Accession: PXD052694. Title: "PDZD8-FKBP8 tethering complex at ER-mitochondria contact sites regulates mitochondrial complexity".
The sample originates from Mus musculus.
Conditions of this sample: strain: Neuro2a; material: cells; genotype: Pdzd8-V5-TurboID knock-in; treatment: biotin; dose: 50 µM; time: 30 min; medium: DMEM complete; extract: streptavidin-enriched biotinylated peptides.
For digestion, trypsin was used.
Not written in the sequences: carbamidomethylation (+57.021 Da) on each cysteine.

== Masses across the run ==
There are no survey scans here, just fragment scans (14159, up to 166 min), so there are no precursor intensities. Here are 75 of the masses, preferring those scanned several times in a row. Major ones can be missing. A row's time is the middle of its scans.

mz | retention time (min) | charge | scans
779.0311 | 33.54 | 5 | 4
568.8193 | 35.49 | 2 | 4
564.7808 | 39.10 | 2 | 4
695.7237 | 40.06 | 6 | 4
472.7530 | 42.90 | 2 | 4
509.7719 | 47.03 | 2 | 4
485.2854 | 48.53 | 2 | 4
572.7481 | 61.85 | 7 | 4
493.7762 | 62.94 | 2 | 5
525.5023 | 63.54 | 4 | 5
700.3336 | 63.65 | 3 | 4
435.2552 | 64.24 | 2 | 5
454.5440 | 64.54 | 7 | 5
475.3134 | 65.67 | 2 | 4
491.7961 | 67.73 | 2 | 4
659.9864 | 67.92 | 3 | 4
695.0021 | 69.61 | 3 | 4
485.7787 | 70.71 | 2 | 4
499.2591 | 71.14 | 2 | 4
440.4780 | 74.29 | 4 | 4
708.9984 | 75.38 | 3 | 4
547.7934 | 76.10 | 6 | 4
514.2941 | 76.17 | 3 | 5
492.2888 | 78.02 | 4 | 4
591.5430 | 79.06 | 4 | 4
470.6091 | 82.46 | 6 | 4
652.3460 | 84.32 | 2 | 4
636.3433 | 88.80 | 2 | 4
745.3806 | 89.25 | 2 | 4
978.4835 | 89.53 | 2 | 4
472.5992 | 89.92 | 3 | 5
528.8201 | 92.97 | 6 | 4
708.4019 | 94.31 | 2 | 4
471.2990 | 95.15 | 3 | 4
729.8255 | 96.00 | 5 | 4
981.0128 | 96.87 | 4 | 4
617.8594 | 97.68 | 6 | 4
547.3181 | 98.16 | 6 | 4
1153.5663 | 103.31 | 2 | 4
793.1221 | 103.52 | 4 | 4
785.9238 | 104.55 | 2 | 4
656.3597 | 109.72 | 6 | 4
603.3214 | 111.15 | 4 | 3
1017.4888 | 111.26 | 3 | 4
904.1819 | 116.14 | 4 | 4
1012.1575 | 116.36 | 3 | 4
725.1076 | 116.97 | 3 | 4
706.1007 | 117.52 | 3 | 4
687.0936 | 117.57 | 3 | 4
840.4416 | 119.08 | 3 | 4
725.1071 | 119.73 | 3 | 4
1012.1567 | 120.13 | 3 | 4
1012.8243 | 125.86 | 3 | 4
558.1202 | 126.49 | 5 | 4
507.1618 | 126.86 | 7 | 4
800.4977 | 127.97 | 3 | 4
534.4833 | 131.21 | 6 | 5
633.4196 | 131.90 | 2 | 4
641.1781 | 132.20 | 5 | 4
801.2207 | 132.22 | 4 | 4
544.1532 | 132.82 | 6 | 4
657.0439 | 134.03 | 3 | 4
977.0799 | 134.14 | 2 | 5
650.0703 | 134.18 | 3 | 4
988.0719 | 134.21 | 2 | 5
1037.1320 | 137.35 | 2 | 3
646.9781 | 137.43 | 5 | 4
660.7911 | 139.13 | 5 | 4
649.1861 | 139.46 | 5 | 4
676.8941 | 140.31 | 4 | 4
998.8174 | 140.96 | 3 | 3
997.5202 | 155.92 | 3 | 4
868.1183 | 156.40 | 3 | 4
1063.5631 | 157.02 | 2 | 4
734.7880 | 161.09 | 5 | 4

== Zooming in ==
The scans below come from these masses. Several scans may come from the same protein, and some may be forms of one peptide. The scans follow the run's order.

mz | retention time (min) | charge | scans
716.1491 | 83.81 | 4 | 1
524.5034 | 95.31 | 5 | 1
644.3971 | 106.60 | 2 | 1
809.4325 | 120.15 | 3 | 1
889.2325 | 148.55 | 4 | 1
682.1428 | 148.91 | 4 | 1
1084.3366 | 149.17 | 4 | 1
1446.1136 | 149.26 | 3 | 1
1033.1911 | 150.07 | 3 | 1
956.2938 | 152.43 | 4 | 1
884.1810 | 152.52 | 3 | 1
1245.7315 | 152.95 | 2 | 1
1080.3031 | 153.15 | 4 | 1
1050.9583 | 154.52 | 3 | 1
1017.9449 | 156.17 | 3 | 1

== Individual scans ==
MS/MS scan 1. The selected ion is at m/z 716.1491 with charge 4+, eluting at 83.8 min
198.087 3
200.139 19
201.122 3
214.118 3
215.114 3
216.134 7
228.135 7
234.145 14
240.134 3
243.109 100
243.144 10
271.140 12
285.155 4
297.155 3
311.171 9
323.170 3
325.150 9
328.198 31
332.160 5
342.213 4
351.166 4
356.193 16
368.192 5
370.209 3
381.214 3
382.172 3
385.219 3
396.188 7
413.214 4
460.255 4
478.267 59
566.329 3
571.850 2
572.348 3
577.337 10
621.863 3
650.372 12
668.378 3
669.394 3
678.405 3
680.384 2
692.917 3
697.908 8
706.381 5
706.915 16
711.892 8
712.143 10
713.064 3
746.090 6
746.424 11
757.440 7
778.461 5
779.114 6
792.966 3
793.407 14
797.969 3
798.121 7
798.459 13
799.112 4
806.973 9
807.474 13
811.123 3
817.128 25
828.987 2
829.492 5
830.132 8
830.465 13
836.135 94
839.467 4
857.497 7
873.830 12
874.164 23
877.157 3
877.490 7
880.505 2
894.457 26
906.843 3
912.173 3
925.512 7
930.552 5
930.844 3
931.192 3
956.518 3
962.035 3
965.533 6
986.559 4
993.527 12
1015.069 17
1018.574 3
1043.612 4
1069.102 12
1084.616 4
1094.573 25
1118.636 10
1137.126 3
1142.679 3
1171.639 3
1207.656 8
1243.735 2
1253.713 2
Assignments:
- 200.139: internal NL-CO
- 201.122: internal VT
- 214.118: internal GGV
- 215.114: a3+
- 216.134: y2-H2O+
- 228.135: internal NL
- 234.145: y2+
- 243.109: b3+
- 271.140: internal GGGV
- 285.155: internal GNL
- 328.198: a4+
- 332.160: internal PFS
- 356.193: b4+
- 381.214: y3+
- 385.219: a5+
- 396.188: b5-NH3+
- 413.214: b5+
- 460.255: y4-H2O+
- 478.267: y4+
- 577.337: y5+
- 668.378: y12++
- 706.381: y6+
- 711.892: y13++
- 713.064: y19+++
- 746.090: y20+++
- 746.424: y20+++ iso1
- 779.114: y21+++
- 793.407: y7+
- 798.121: y22+++
- 798.459: y22+++ iso1
- 817.128: y23+++
- 836.135: y24+++
- 873.830: y25+++
- 874.164: y25+++ iso1
- 894.457: y8+
- 930.844: y27+++
- 962.035: y17++
- 993.527: y9+
- 1018.574: y18++
- 1069.102: y19++
- 1094.573: y10+
- 1118.636: y20++
- 1207.656: y11+
Peptide: AGNLGGGVVTIERSKSKITVTSEVPFSK 0.99

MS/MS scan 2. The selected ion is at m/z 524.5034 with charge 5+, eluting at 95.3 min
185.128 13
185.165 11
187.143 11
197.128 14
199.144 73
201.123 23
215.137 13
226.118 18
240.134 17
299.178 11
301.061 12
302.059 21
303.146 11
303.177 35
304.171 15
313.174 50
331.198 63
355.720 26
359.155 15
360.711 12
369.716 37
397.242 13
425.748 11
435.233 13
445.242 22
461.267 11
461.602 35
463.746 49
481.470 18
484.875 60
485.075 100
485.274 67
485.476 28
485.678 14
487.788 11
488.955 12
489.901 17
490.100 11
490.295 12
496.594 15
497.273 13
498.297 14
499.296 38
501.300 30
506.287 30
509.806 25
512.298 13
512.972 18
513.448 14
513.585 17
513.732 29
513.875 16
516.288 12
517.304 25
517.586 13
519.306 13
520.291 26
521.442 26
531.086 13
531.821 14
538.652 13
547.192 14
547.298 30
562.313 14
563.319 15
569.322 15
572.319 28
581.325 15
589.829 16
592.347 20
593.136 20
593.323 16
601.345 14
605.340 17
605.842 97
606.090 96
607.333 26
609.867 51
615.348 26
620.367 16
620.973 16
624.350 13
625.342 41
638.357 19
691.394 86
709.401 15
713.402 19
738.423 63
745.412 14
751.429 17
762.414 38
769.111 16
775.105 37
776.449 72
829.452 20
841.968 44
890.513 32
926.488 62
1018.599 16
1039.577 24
Assignments:
- 199.144: b2+
- 303.177: b6-H2O++
- 331.198: y3+
- 445.242: y4+
- 461.267: y12+++
- 484.875: y22^5
- 485.075: y22^5 iso1
- 485.274: y22^5 iso2
- 485.476: y22^5 iso3
- 501.300: y9-NH3++
- 509.806: y9++
- 601.345: y11-NH3++
- 609.867: y11++
- 615.348: y6+
- 625.342: internal PGNRVT
- 691.394: y12++
- 762.414: y7+
- 775.105: y21+++
- 776.449: y14++
- 841.968: y15++
- 890.513: y8+
- 1018.599: y9+
Peptide: VVPGNRVTIMGIYSIKKFGLNPSK 0.99

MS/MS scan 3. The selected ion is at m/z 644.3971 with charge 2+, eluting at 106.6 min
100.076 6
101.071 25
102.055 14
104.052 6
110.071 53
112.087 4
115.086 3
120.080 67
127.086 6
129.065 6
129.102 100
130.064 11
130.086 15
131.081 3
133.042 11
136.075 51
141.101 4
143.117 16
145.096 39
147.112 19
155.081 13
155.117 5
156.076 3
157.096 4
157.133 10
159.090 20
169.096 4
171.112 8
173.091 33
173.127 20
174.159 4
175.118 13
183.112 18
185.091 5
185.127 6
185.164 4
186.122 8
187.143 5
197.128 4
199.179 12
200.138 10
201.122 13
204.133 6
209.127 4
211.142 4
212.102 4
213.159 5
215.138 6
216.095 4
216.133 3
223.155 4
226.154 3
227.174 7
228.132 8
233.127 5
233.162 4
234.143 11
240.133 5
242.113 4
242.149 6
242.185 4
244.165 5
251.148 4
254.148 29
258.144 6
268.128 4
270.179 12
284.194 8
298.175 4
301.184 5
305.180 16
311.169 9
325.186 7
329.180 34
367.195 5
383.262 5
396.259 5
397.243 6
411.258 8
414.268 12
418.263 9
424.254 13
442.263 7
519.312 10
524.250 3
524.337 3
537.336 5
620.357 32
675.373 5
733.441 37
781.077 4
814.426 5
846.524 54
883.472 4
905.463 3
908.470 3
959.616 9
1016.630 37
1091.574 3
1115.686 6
Assignments:
- 129.102: y1-H2O+
- 130.086: y1-NH3+
- 145.096: a2+
- 147.112: y1+
- 155.081: b2-H2O+
- 173.091: b2+
- 216.133: y2-H2O+
- 234.143: y2+
- 240.133: internal TVG-H2O
- 244.165: a3+
- 254.148: b3-H2O+
- 258.144: internal TVG
- 270.179: internal VGI
- 284.194: internal GIL
- 301.184: a4+
- 305.180: y3+
- 311.169: b4-H2O+
- 329.180: b4+
- 383.262: internal VGIL
- 414.268: a5+
- 418.263: y4+
- 424.254: b5-H2O+
- 442.263: b5+
- 519.312: y5+
- 537.336: b6-H2O+
- 620.357: y6+
- 733.441: y7+
- 846.524: y8+
- 959.616: y9+
- 1016.630: y10+
- 1115.686: y11+
Peptide: ATVGILITTIASK 0.99

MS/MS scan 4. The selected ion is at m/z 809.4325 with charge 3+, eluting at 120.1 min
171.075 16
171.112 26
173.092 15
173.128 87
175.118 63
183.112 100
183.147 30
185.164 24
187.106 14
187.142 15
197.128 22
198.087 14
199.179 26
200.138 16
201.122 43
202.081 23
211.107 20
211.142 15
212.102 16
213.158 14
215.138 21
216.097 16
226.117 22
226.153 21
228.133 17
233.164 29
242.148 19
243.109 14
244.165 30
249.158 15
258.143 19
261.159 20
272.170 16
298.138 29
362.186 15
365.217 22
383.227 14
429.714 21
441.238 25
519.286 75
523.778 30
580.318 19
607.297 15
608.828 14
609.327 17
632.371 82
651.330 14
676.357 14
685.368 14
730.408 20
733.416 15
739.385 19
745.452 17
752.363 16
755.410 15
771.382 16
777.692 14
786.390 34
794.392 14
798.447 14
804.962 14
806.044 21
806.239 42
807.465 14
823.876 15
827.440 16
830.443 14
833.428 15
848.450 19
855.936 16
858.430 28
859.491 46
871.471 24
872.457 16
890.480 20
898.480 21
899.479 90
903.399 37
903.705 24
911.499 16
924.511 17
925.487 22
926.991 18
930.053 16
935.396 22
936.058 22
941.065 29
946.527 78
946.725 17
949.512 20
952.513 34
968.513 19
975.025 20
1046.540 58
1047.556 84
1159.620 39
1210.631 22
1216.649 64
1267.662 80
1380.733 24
Assignments:
- 175.118: y1+
- 258.143: internal SGI
- 441.238: b8-H2O++
- 519.286: y5+
- 523.778: b9++
- 580.318: b10++
- 608.828: b11++
- 609.327: b11++ iso1
- 632.371: y6+
- 745.452: y7+
- 755.410: y14-H2O++
- 786.390: b7+
- 859.491: y8+
- 871.471: y16++
- 899.479: b8+
- 946.527: y9+
- 1046.540: b9+
- 1159.620: b10+
- 1210.631: y11+
- 1216.649: b11+
- 1267.662: y12+
- 1380.733: y13+
Peptide: RPLTGCTIFLGYTSNLISSGIR 0.99

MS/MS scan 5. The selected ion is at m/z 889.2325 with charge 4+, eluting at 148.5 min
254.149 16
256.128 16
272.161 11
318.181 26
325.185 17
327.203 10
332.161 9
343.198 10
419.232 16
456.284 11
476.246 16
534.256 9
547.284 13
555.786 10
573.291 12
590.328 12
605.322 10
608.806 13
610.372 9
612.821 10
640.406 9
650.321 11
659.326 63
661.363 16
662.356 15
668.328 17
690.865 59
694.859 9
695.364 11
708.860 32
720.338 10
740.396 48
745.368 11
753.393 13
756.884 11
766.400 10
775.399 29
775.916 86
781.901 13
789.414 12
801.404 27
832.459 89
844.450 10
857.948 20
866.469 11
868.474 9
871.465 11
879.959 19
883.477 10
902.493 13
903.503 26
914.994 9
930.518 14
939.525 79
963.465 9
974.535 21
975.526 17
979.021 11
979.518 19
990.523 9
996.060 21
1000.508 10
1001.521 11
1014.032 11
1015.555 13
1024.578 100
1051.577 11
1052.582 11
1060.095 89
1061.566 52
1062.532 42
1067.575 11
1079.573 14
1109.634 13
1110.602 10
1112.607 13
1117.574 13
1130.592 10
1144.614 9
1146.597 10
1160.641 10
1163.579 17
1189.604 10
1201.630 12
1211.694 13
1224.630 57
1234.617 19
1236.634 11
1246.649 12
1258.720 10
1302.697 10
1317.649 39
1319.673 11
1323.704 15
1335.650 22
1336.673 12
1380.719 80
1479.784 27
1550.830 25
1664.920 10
Assignments:
- 254.149: internal VTA-H2O
- 272.161: internal VTA
- 318.181: b3+
- 327.203: internal AVGV
- 343.198: internal DKV
- 419.232: b4+
- 534.256: b5+
- 573.291: y6-NH3+
- 590.328: y6+
- 608.806: b11-H2O++
- 612.821: y12++
- 659.326: b12-H2O++
- 661.363: y7+
- 662.356: y13++
- 668.328: b12++
- 690.865: y14++
- 708.860: b13-H2O++
- 720.338: b6+
- 740.396: y15++
- 753.393: b14++
- 775.399: y8+
- 775.916: y16++
- 781.901: b15++
- 832.459: y17++
- 879.959: b17-H2O++
- 903.503: y9+
- 930.518: y19-H2O++
- 939.525: y19++
- 963.465: b8+
- 974.535: y10+
- 996.060: y20++
- 1015.555: y21-H2O++
- 1024.578: y21++
- 1051.577: y22-NH3++
- 1060.095: y22++
- 1061.566: y11+
- 1062.532: b9+
- 1109.634: y23++
- 1163.579: b10+
- 1224.630: y12+
- 1234.617: b11+
- 1317.649: b12-H2O+
- 1323.704: y13+
- 1335.650: b12+
- 1380.719: y14+
- 1479.784: y15+
- 1550.830: y16+
Peptide: AFVTDWDKVTATVAGLTLLAVGVYSAKNATSVAGR picked at isotope +1 0.99

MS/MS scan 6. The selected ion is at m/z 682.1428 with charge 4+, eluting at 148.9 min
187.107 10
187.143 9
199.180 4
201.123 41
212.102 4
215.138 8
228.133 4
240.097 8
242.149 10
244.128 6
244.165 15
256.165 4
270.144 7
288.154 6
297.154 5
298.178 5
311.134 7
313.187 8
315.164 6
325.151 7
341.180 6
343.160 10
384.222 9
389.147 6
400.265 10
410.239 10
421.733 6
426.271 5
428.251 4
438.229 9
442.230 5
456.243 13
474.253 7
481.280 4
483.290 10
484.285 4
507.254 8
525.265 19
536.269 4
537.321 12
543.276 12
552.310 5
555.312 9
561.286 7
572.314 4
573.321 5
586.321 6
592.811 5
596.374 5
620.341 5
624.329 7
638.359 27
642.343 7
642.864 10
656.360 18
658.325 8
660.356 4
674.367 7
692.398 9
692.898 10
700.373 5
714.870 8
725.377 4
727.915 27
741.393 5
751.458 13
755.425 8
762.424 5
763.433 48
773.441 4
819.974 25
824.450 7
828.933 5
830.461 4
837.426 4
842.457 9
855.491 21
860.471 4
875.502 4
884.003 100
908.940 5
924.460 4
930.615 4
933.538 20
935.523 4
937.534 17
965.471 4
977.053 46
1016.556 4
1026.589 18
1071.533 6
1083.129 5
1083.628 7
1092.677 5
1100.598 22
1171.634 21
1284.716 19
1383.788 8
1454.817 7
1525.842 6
Assignments:
- 187.107: internal VS
- 187.143: internal TL-CO
- 201.123: b2+
- 215.138: internal TL
- 228.133: internal VGA
- 242.149: internal GAL
- 244.128: internal SVG
- 244.165: y2+
- 256.165: internal ALA
- 270.144: b3-H2O+
- 288.154: b3+
- 313.187: internal GALA
- 315.164: internal SVGA
- 341.180: b4-H2O+
- 400.265: y3+
- 442.230: b5-H2O+
- 537.321: y4+
- 543.276: b6-H2O+
- 561.286: b6+
- 586.321: y9++
- 642.864: y10++
- 656.360: b7-H2O+
- 674.367: b7+
- 692.398: y11++
- 692.898: y11++ iso1
- 727.915: y12++
- 751.458: y6+
- 755.425: b8-H2O+
- 763.433: y13++
- 773.441: b8+
- 819.974: y14++
- 842.457: b9-H2O+
- 855.491: y15++
- 860.471: b9+
- 884.003: y16++
- 933.538: y17++
- 937.534: y7+
- 977.053: y18++
- 1016.556: b11+
- 1026.589: y19++
- 1083.129: y20++
- 1083.628: y20++ iso1
- 1100.598: y8+
- 1171.634: y9+
- 1284.716: y10+
- 1383.788: y11+
- 1454.817: y12+
Peptide: SLSATTLVSVGALAAVLAYWLTHRPK 0.99

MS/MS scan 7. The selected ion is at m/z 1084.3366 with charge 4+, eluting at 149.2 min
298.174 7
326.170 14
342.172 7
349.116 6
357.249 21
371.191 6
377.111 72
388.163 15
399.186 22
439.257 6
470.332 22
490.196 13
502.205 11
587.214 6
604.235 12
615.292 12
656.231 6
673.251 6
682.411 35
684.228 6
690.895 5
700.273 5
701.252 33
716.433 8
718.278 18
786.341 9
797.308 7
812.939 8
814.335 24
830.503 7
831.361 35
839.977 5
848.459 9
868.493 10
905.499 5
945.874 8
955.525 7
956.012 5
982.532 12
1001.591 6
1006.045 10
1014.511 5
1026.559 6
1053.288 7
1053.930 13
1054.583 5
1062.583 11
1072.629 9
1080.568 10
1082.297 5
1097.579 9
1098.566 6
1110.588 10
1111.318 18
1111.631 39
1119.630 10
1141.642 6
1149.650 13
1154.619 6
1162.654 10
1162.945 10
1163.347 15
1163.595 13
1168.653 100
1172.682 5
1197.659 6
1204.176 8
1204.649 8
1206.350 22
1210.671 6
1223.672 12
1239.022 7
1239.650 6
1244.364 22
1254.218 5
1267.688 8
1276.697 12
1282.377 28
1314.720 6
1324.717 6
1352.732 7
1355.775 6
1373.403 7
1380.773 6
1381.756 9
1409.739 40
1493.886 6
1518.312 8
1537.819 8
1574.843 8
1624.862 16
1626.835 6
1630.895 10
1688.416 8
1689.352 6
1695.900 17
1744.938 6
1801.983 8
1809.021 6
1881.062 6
Assignments:
- 298.174: internal SPL
- 326.170: internal PDL
- 349.116: a3+
- 357.249: y3+
- 371.191: internal ELQ
- 377.111: b3+
- 388.163: internal CLN
- 439.257: internal PDLL
- 470.332: y4+
- 490.196: b4+
- 502.205: internal CLNN
- 587.214: b5-NH3+
- 604.235: b5+
- 682.411: y6+
- 700.273: b6-H2O+
- 701.252: b6-NH3+
- 718.278: b6+
- 812.939: y14++
- 814.335: b7-NH3+
- 831.361: b7+
- 848.459: y15++
- 868.493: y7+
- 955.525: y17++
- 982.532: y8+
- 1006.045: y18++
- 1053.288: y29+++
- 1062.583: y19++
- 1082.297: y30+++
- 1097.579: b21-NH3++
- 1110.588: y9+
- 1111.318: y31+++
- 1149.650: y32+++
- 1168.653: y33+++
- 1204.176: y22++
- 1206.350: y34+++
- 1223.672: y10+
- 1244.364: y35+++
- 1282.377: y36+++
- 1352.732: y11+
- 1373.403: y38+++
- 1409.739: y12+
- 1537.819: y13+
- 1624.862: y14+
- 1695.900: y15+
- 1809.021: y16+
Peptide: SECLNNIGDSSPLIRATVGILITTIASKGELQNWPDLLPK 0.99

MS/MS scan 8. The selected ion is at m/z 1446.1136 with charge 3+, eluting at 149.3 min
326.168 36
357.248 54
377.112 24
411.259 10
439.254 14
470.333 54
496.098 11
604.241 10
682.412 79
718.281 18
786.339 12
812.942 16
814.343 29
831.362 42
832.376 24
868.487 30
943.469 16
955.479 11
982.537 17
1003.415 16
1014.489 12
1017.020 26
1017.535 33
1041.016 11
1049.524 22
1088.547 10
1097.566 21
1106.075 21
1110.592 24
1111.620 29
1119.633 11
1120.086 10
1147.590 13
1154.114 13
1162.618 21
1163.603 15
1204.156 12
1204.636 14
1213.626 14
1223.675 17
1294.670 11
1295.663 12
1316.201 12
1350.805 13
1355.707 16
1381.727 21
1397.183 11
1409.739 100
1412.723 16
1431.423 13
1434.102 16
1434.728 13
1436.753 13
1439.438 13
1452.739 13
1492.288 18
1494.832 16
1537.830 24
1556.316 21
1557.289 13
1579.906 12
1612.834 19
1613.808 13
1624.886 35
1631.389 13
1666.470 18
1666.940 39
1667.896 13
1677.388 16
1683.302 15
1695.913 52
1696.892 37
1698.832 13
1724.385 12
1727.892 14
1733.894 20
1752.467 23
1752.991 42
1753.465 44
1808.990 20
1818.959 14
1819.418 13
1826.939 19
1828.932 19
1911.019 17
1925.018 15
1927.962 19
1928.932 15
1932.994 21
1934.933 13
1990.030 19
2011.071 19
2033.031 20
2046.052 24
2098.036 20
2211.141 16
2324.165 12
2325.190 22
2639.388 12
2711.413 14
Assignments:
- 326.168: internal PDL
- 357.248: y3+
- 377.112: b3+
- 411.259: internal SPLI
- 439.254: internal PDLL
- 470.333: y4+
- 604.241: b5+
- 682.412: y6+
- 718.281: b6+
- 812.942: y14++
- 814.343: b7-NH3+
- 831.362: b7+
- 868.487: y7+
- 955.479: b18-H2O++
- 982.537: y8+
- 1003.415: b9+
- 1041.016: b20-NH3++
- 1049.524: b20++
- 1097.566: b21-NH3++
- 1106.075: b21++
- 1110.592: y9+
- 1154.114: b22-NH3++
- 1162.618: b22++
- 1204.156: b23-H2O++
- 1204.636: b23-NH3++
- 1223.675: y10+
- 1355.707: b26++
- 1409.739: y12+
- 1439.438: p-H2O+++
- 1537.830: y13+
- 1556.316: b30++
- 1612.834: b31++
- 1624.886: y14+
- 1666.470: y31++
- 1667.896: b32-H2O++
- 1695.913: y15+
- 1733.894: b33++
- 1752.467: y33++
- 1808.990: y16+
- 1826.939: b34++
- 1927.962: b18+
- 1932.994: b36++
- 2011.071: y18+
- 2046.052: b38++
- 2098.036: b20+
- 2211.141: b21+
- 2639.388: b25+
Peptide: SECLNNIGDSSPLIRATVGILITTIASKGELQNWPDLLPK picked at isotope +2 0.99

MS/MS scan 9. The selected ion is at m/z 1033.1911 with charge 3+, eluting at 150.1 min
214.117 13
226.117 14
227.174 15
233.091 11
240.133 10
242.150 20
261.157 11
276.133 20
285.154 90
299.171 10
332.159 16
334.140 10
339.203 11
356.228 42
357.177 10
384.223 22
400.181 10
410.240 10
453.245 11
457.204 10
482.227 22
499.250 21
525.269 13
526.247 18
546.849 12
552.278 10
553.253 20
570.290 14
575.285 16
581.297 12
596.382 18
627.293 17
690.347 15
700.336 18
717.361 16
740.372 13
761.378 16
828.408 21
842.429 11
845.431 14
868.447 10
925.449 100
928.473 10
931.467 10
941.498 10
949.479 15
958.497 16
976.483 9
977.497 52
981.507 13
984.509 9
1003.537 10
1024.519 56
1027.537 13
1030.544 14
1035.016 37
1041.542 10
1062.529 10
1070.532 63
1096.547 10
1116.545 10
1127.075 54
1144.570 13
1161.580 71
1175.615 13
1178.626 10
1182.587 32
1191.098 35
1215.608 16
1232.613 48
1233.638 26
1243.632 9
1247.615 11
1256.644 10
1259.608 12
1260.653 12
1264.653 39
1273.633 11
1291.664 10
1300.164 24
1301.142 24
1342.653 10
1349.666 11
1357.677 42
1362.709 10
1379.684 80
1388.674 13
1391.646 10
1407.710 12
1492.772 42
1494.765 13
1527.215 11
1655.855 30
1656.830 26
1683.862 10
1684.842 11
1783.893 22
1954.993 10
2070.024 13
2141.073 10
Assignments:
- 214.117: internal NV
- 242.150: internal QL
- 261.157: internal IF
- 276.133: internal FQ
- 285.154: b3+
- 299.171: internal GLQ
- 334.140: internal DAF
- 356.228: a4+
- 357.177: internal LADG
- 384.223: b4+
- 400.181: internal NVDA
- 482.227: b5-NH3+
- 499.250: b5+
- 526.247: y4+
- 552.278: b6-H2O+
- 553.253: b6-NH3+
- 570.290: b6+
- 581.297: y10++
- 627.293: y5+
- 690.347: y12++
- 700.336: b7-NH3+
- 717.361: b7+
- 740.372: y6+
- 828.408: y14++
- 845.431: b8+
- 868.447: y7+
- 925.449: y8+
- 958.497: b9+
- 976.483: y26+++
- 977.497: y17++
- 1024.519: y9+
- 1035.016: y18++
- 1070.532: y19++
- 1127.075: y20++
- 1144.570: b11+
- 1161.580: y10+
- 1182.587: y21-NH3++
- 1191.098: y21++
- 1215.608: y11-NH3+
- 1232.613: y11+
- 1264.653: y22++
- 1291.664: y23-NH3++
- 1300.164: y23++
- 1357.677: y24++
- 1379.684: y12+
- 1492.772: y13+
- 1655.855: y14+
- 1783.893: y15+
Peptide: LGNVDAFQLADGLQYIFAHVGQLTGMYR 0.99

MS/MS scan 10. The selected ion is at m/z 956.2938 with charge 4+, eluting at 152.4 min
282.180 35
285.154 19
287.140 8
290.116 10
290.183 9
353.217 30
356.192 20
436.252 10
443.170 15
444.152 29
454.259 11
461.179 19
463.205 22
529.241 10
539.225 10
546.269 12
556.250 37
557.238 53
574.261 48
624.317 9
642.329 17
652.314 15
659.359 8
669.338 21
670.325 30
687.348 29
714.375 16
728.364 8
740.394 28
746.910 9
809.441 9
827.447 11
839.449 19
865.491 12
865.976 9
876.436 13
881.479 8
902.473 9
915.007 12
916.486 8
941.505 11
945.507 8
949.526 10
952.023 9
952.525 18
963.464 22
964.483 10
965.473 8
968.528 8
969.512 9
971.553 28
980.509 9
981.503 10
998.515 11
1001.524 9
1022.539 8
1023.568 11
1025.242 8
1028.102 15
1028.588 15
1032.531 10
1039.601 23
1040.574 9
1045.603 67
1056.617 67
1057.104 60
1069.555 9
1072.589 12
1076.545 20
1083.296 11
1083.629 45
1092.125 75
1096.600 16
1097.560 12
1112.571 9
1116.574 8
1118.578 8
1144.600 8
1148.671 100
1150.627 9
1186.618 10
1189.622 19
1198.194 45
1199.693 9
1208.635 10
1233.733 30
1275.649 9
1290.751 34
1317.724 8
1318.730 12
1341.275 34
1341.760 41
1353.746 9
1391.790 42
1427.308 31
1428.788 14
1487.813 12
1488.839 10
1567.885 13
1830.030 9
Assignments:
- 282.180: internal IPA
- 285.154: internal GNI
- 290.116: b3+
- 353.217: internal PAIA
- 356.192: internal AGNI
- 443.170: b5-H2O+
- 444.152: b5-NH3+
- 461.179: b5+
- 463.205: y3+
- 546.269: a6+
- 556.250: b6-H2O+
- 557.238: b6-NH3+
- 574.261: b6+
- 659.359: y11++
- 669.338: b7-H2O+
- 670.325: b7-NH3+
- 687.348: b7+
- 865.491: y15++
- 876.436: y7+
- 915.007: y16++
- 963.464: y8+
- 968.528: b10+
- 971.553: y17++
- 1022.539: b11-NH3+
- 1028.102: y18++
- 1045.603: y30+++
- 1056.617: y19++
- 1076.545: y9+
- 1083.296: y31+++
- 1083.629: y20-NH3++
- 1092.125: y20++
- 1148.671: y21++
- 1189.622: y10+
- 1198.194: y22++
- 1233.733: y23++
- 1290.751: y24++
- 1317.724: y11+
- 1318.730: y11+ iso1
- 1341.275: y25++
- 1391.790: y26++
- 1427.308: y27++
- 1487.813: y13+
- 1567.885: y30++
Peptide: SMAGNIIPAIATTNAVIAGLIVLEGLKILSGKIDQCR picked at isotope +1 0.99

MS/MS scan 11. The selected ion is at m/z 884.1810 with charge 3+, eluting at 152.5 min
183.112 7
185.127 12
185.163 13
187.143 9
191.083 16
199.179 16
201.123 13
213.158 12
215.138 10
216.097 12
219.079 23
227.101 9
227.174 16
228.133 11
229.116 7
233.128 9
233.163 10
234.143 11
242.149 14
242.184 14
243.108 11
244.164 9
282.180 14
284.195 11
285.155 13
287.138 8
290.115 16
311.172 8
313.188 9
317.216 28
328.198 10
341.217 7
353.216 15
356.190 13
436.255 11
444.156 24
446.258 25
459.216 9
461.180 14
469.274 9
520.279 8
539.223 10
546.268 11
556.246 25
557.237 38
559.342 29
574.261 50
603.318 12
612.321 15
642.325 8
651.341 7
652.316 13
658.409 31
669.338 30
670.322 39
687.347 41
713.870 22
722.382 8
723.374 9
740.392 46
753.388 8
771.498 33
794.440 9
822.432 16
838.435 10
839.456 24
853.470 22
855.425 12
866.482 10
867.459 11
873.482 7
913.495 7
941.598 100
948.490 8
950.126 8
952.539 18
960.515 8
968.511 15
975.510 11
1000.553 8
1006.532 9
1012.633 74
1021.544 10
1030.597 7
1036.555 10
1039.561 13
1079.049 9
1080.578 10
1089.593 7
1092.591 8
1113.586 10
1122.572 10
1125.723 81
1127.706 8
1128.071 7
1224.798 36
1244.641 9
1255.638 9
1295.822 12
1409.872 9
Assignments:
- 185.127: internal AI
- 185.163: internal VI-CO
- 191.083: a2+
- 199.179: internal II-CO
- 213.158: internal VI
- 216.097: internal TN
- 219.079: b2+
- 227.174: internal II
- 228.133: internal NI
- 242.149: internal IAG
- 242.184: y2-H2O+
- 243.108: internal AGN
- 282.180: internal IPA
- 284.195: internal AVI
- 285.155: internal GNI
- 290.115: b3+
- 317.216: y3+
- 341.217: internal NII
- 353.216: internal PAIA
- 356.190: internal AGNI
- 444.156: b5-NH3+
- 446.258: y4+
- 461.180: b5+
- 546.268: a6+
- 556.246: b6-H2O+
- 557.237: b6-NH3+
- 559.342: y5+
- 574.261: b6+
- 658.409: y6+
- 669.338: b7-H2O+
- 670.322: b7-NH3+
- 687.347: b7+
- 771.498: y7+
- 855.425: b9+
- 941.598: y9+
- 968.511: b10+
- 1012.633: y10+
- 1021.544: b11-H2O+
- 1039.561: b11+
- 1125.723: y11+
- 1224.798: y12+
- 1295.822: y13+
- 1409.872: y14+
Peptide: SMAGNIIPAIATTNAVIAGLIVLEGLK 0.99

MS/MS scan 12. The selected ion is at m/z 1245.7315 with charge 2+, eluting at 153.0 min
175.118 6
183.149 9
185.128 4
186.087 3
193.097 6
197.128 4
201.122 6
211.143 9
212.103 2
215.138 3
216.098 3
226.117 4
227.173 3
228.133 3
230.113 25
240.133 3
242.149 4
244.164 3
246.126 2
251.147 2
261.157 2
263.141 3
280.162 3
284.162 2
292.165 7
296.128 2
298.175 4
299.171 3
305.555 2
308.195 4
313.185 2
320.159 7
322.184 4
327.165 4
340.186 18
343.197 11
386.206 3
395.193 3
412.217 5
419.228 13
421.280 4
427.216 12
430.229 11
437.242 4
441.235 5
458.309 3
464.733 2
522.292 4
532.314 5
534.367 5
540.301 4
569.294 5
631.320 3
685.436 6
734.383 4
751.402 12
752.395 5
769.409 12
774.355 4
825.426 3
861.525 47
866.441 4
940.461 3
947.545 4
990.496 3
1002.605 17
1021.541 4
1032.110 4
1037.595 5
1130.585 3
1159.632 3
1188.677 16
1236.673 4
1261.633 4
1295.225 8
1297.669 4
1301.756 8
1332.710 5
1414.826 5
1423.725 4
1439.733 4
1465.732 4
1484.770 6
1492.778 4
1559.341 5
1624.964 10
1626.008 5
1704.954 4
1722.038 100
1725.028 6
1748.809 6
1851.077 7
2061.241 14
Assignments:
- 175.118: y1+
- 183.149: internal PL-CO
- 185.128: internal AI
- 201.122: internal LS
- 211.143: internal PL
- 212.103: b2-H2O+
- 227.173: internal IL
- 228.133: internal GAV
- 230.113: b2+
- 242.149: internal QL
- 261.157: internal LF
- 280.162: internal LSP-H2O
- 298.175: internal LSP
- 308.195: internal PPI
- 340.186: internal PLE
- 343.197: b3+
- 412.217: b4-H2O+
- 421.280: internal PPIL
- 427.216: internal SPLE
- 430.229: b4+
- 458.309: y4+
- 685.436: y7+
- 751.402: b7-H2O+
- 752.395: b7-NH3+
- 769.409: b7+
- 861.525: y16++
- 1002.605: y10+
- 1188.677: y11+
- 1301.756: y12+
- 1624.964: y15+
- 1722.038: y16+
- 1851.077: y17+
- 2061.241: y19+
Peptide: TQLSPLEPPILLWGLFGAVVAIR 0.99

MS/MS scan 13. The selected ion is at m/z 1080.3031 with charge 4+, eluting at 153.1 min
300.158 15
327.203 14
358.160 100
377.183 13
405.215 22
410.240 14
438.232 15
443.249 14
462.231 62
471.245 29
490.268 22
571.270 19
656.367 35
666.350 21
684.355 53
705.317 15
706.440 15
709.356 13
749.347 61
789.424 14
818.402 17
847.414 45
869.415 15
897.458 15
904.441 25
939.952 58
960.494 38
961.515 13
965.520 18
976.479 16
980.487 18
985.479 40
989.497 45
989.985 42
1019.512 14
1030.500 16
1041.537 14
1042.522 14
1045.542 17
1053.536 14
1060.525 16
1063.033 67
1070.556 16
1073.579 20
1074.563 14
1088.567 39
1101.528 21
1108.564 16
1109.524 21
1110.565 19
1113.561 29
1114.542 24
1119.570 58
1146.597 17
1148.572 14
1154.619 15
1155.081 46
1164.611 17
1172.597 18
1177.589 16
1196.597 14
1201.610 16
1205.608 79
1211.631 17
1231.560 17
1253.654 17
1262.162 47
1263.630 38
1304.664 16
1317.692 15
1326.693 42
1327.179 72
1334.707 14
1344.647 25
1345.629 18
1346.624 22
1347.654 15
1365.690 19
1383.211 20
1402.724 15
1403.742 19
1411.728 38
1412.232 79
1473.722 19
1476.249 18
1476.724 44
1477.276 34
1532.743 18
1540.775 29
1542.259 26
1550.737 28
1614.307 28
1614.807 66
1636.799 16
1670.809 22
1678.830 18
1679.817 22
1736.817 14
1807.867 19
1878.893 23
Assignments:
- 300.158: internal ELG
- 327.203: internal LGGV
- 358.160: b3+
- 377.183: internal GGVY
- 405.215: internal YLQ
- 443.249: a4+
- 462.231: y4+
- 471.245: b4+
- 666.350: b7-H2O+
- 684.355: b7+
- 749.347: y7+
- 818.402: y14++
- 847.414: b8+
- 904.441: y16++
- 939.952: y17++
- 960.494: b9+
- 980.487: y18-H2O++
- 985.479: y9+
- 989.497: y18++
- 1063.033: y19++
- 1070.556: b10-H2O+
- 1088.567: b10+
- 1110.565: y20-H2O++
- 1119.570: y20++
- 1155.081: y21++
- 1196.597: y22-H2O++
- 1205.608: y22++
- 1231.560: y11+
- 1253.654: y23-NH3++
- 1262.162: y23++
- 1317.692: y24-H2O++
- 1326.693: y24++
- 1344.647: y12+
- 1347.654: b12-NH3+
- 1383.211: y25++
- 1402.724: y26-H2O++
- 1411.728: y26++
- 1412.232: y26++ iso1
- 1476.249: y27++
- 1477.276: b27-H2O++
- 1532.743: b14-H2O+
- 1540.775: y28++
- 1550.737: b14+
- 1614.307: y29++
- 1614.807: y29++ iso1
- 1736.817: y15+
- 1807.867: y16+
- 1878.893: y17+
Peptide: LDELGGVYLQFEEGLELTALFVAATYKLMDHVGTEPSMK picked at isotope +3 0.99

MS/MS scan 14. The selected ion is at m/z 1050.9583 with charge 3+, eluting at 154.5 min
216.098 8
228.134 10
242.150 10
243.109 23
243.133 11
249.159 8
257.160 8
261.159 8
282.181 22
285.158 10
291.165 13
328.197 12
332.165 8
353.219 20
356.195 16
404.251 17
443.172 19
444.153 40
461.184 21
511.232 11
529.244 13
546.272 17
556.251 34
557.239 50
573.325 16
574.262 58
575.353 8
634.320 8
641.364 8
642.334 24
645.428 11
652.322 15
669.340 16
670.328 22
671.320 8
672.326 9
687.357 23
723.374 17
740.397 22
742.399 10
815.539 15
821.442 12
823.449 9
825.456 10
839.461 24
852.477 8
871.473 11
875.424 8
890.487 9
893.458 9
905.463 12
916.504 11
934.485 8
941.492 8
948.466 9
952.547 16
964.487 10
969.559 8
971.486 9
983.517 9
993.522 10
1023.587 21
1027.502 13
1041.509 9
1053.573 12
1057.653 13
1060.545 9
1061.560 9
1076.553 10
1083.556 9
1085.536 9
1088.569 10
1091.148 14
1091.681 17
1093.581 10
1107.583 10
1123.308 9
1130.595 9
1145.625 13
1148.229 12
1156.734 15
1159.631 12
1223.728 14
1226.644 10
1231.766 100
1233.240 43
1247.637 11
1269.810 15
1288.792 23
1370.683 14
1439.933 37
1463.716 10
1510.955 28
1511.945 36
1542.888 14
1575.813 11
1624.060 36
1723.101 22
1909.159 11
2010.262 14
Assignments:
- 242.150: internal IAG
- 243.109: internal AGN
- 282.181: internal IPA
- 285.158: internal GNI
- 291.165: y3+
- 353.219: internal PAIA
- 356.195: internal AGNI
- 404.251: y4+
- 443.172: b5-H2O+
- 444.153: b5-NH3+
- 461.184: b5+
- 546.272: a6+
- 556.251: b6-H2O+
- 557.239: b6-NH3+
- 574.262: b6+
- 645.428: y6+
- 669.340: b7-H2O+
- 670.328: b7-NH3+
- 687.357: b7+
- 815.539: y8+
- 1057.653: y10+
- 1091.148: y22++
- 1156.734: y11+
- 1231.766: y25++
- 1269.810: y12+
- 1439.933: y14+
- 1510.955: y15+
- 1624.060: y16+
- 1723.101: y17+
Peptide: SMAGNIIPAIATTNAVIAGLIVLEGLKILSGK picked at isotope +2 0.90

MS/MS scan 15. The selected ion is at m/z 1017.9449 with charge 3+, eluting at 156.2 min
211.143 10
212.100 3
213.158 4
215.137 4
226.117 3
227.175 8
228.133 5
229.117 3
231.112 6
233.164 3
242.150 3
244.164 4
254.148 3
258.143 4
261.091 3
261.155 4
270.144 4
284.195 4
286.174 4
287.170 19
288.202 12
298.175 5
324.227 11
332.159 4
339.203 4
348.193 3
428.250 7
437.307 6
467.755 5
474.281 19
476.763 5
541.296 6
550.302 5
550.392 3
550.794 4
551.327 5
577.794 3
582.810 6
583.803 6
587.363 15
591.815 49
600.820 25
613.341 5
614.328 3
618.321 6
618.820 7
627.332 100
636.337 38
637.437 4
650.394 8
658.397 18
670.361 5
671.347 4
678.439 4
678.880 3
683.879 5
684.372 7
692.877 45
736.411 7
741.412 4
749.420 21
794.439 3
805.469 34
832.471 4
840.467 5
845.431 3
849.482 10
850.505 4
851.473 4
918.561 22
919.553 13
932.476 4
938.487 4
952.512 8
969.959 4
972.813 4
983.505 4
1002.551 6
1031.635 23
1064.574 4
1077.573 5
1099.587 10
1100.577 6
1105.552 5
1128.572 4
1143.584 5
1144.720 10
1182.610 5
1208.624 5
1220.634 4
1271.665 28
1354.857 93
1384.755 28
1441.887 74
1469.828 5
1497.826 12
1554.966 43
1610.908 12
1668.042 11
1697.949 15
Assignments:
- 211.143: internal PL
- 227.175: internal LI
- 286.174: internal VVS
- 288.202: y2+
- 298.175: internal PTV
- 324.227: internal PLL
- 437.307: internal PLLL
- 467.755: b9-H2O++
- 474.281: y3+
- 476.763: b9++
- 541.296: b10-H2O++
- 550.302: b10++
- 550.392: internal PLLLL
- 551.327: b5+
- 587.363: y4+
- 591.815: b11-H2O++
- 600.820: b11++
- 627.332: b12-H2O++
- 636.337: b12++
- 650.394: b6+
- 658.397: y5+
- 683.879: b13-H2O++
- 684.372: b13-NH3++
- 692.877: b13++
- 749.420: b14++
- 805.469: y6+
- 840.467: b16-H2O++
- 849.482: b16++
- 851.473: b8+
- 918.561: y7+
- 952.512: b9+
- 1031.635: y8+
- 1099.587: b10+
- 1144.720: y9+
- 1182.610: b11-H2O+
- 1271.665: b12+
- 1354.857: y11+
- 1384.755: b13+
- 1441.887: y12+
- 1497.826: b14+
- 1554.966: y13+
- 1610.908: b15+
- 1668.042: y14+
- 1697.949: b16+
Peptide: RPPTVVSNTFTALILSPLLLLFALWIR 0.99

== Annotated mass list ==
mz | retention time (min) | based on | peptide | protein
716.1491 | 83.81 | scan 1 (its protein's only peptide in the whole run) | AGNLGGGVVTIERSKSKITVTSEVPFSK | Rpl22 (rests on one peptide)
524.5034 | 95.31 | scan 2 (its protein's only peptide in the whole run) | VVPGNRVTIMGIYSIKKFGLNPSK | Mcm5 (rests on one peptide)
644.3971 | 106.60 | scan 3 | ATVGILITTIASK | Tnpo1
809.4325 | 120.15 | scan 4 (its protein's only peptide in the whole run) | RPLTGCTIFLGYTSNLISSGIR | Dhps (rests on one peptide)
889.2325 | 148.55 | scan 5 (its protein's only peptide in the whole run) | AFVTDWDKVTATVAGLTLLAVGVYSAKNATSVAGR picked at isotope +1 | Atad3a (rests on one peptide)
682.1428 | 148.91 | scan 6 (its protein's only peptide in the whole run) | SLSATTLVSVGALAAVLAYWLTHRPK | Acsl6 (rests on one peptide)
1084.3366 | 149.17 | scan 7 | SECLNNIGDSSPLIRATVGILITTIASKGELQNWPDLLPK | Tnpo1
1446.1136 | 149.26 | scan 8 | SECLNNIGDSSPLIRATVGILITTIASKGELQNWPDLLPK picked at isotope +2 | Tnpo1
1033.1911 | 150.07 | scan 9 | LGNVDAFQLADGLQYIFAHVGQLTGMYR | Prpf8
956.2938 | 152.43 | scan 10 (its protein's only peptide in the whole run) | SMAGNIIPAIATTNAVIAGLIVLEGLKILSGKIDQCR picked at isotope +1 | Uba2 (rests on one peptide)
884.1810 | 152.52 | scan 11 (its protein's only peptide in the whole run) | SMAGNIIPAIATTNAVIAGLIVLEGLK | Uba2 (rests on one peptide)
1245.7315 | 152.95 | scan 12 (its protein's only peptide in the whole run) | TQLSPLEPPILLWGLFGAVVAIR | Lmf2 (rests on one peptide)
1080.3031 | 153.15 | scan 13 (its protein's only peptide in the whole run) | LDELGGVYLQFEEGLELTALFVAATYKLMDHVGTEPSMK picked at isotope +3 | Rpn2 (rests on one peptide)
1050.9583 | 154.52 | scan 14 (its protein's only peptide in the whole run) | SMAGNIIPAIATTNAVIAGLIVLEGLKILSGK picked at isotope +2 | Uba2 (rests on one peptide)
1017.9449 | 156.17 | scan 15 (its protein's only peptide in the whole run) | RPPTVVSNTFTALILSPLLLLFALWIR | Rpn2 (rests on one peptide)

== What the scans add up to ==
- Scans 3, 7 and 8: 2 peptides of Transportin-1 (Tnpo1, Q8BFY9). These scans cover residues 101-140 of its 898 residues.
- Scans 10, 11 and 14: 3 peptides of SUMO-activating enzyme subunit 2 (Uba2, Q9Z1F9). These scans cover residues 376-412 of its 638 residues.
- Scans 13 and 15: 2 peptides of Dolichyl-diphosphooligosaccharide--protein glycosyltransferase subunit 2 (Rpn2, Q9DBG6). These scans cover residues 191-229 and 536-562 of its 631 residues.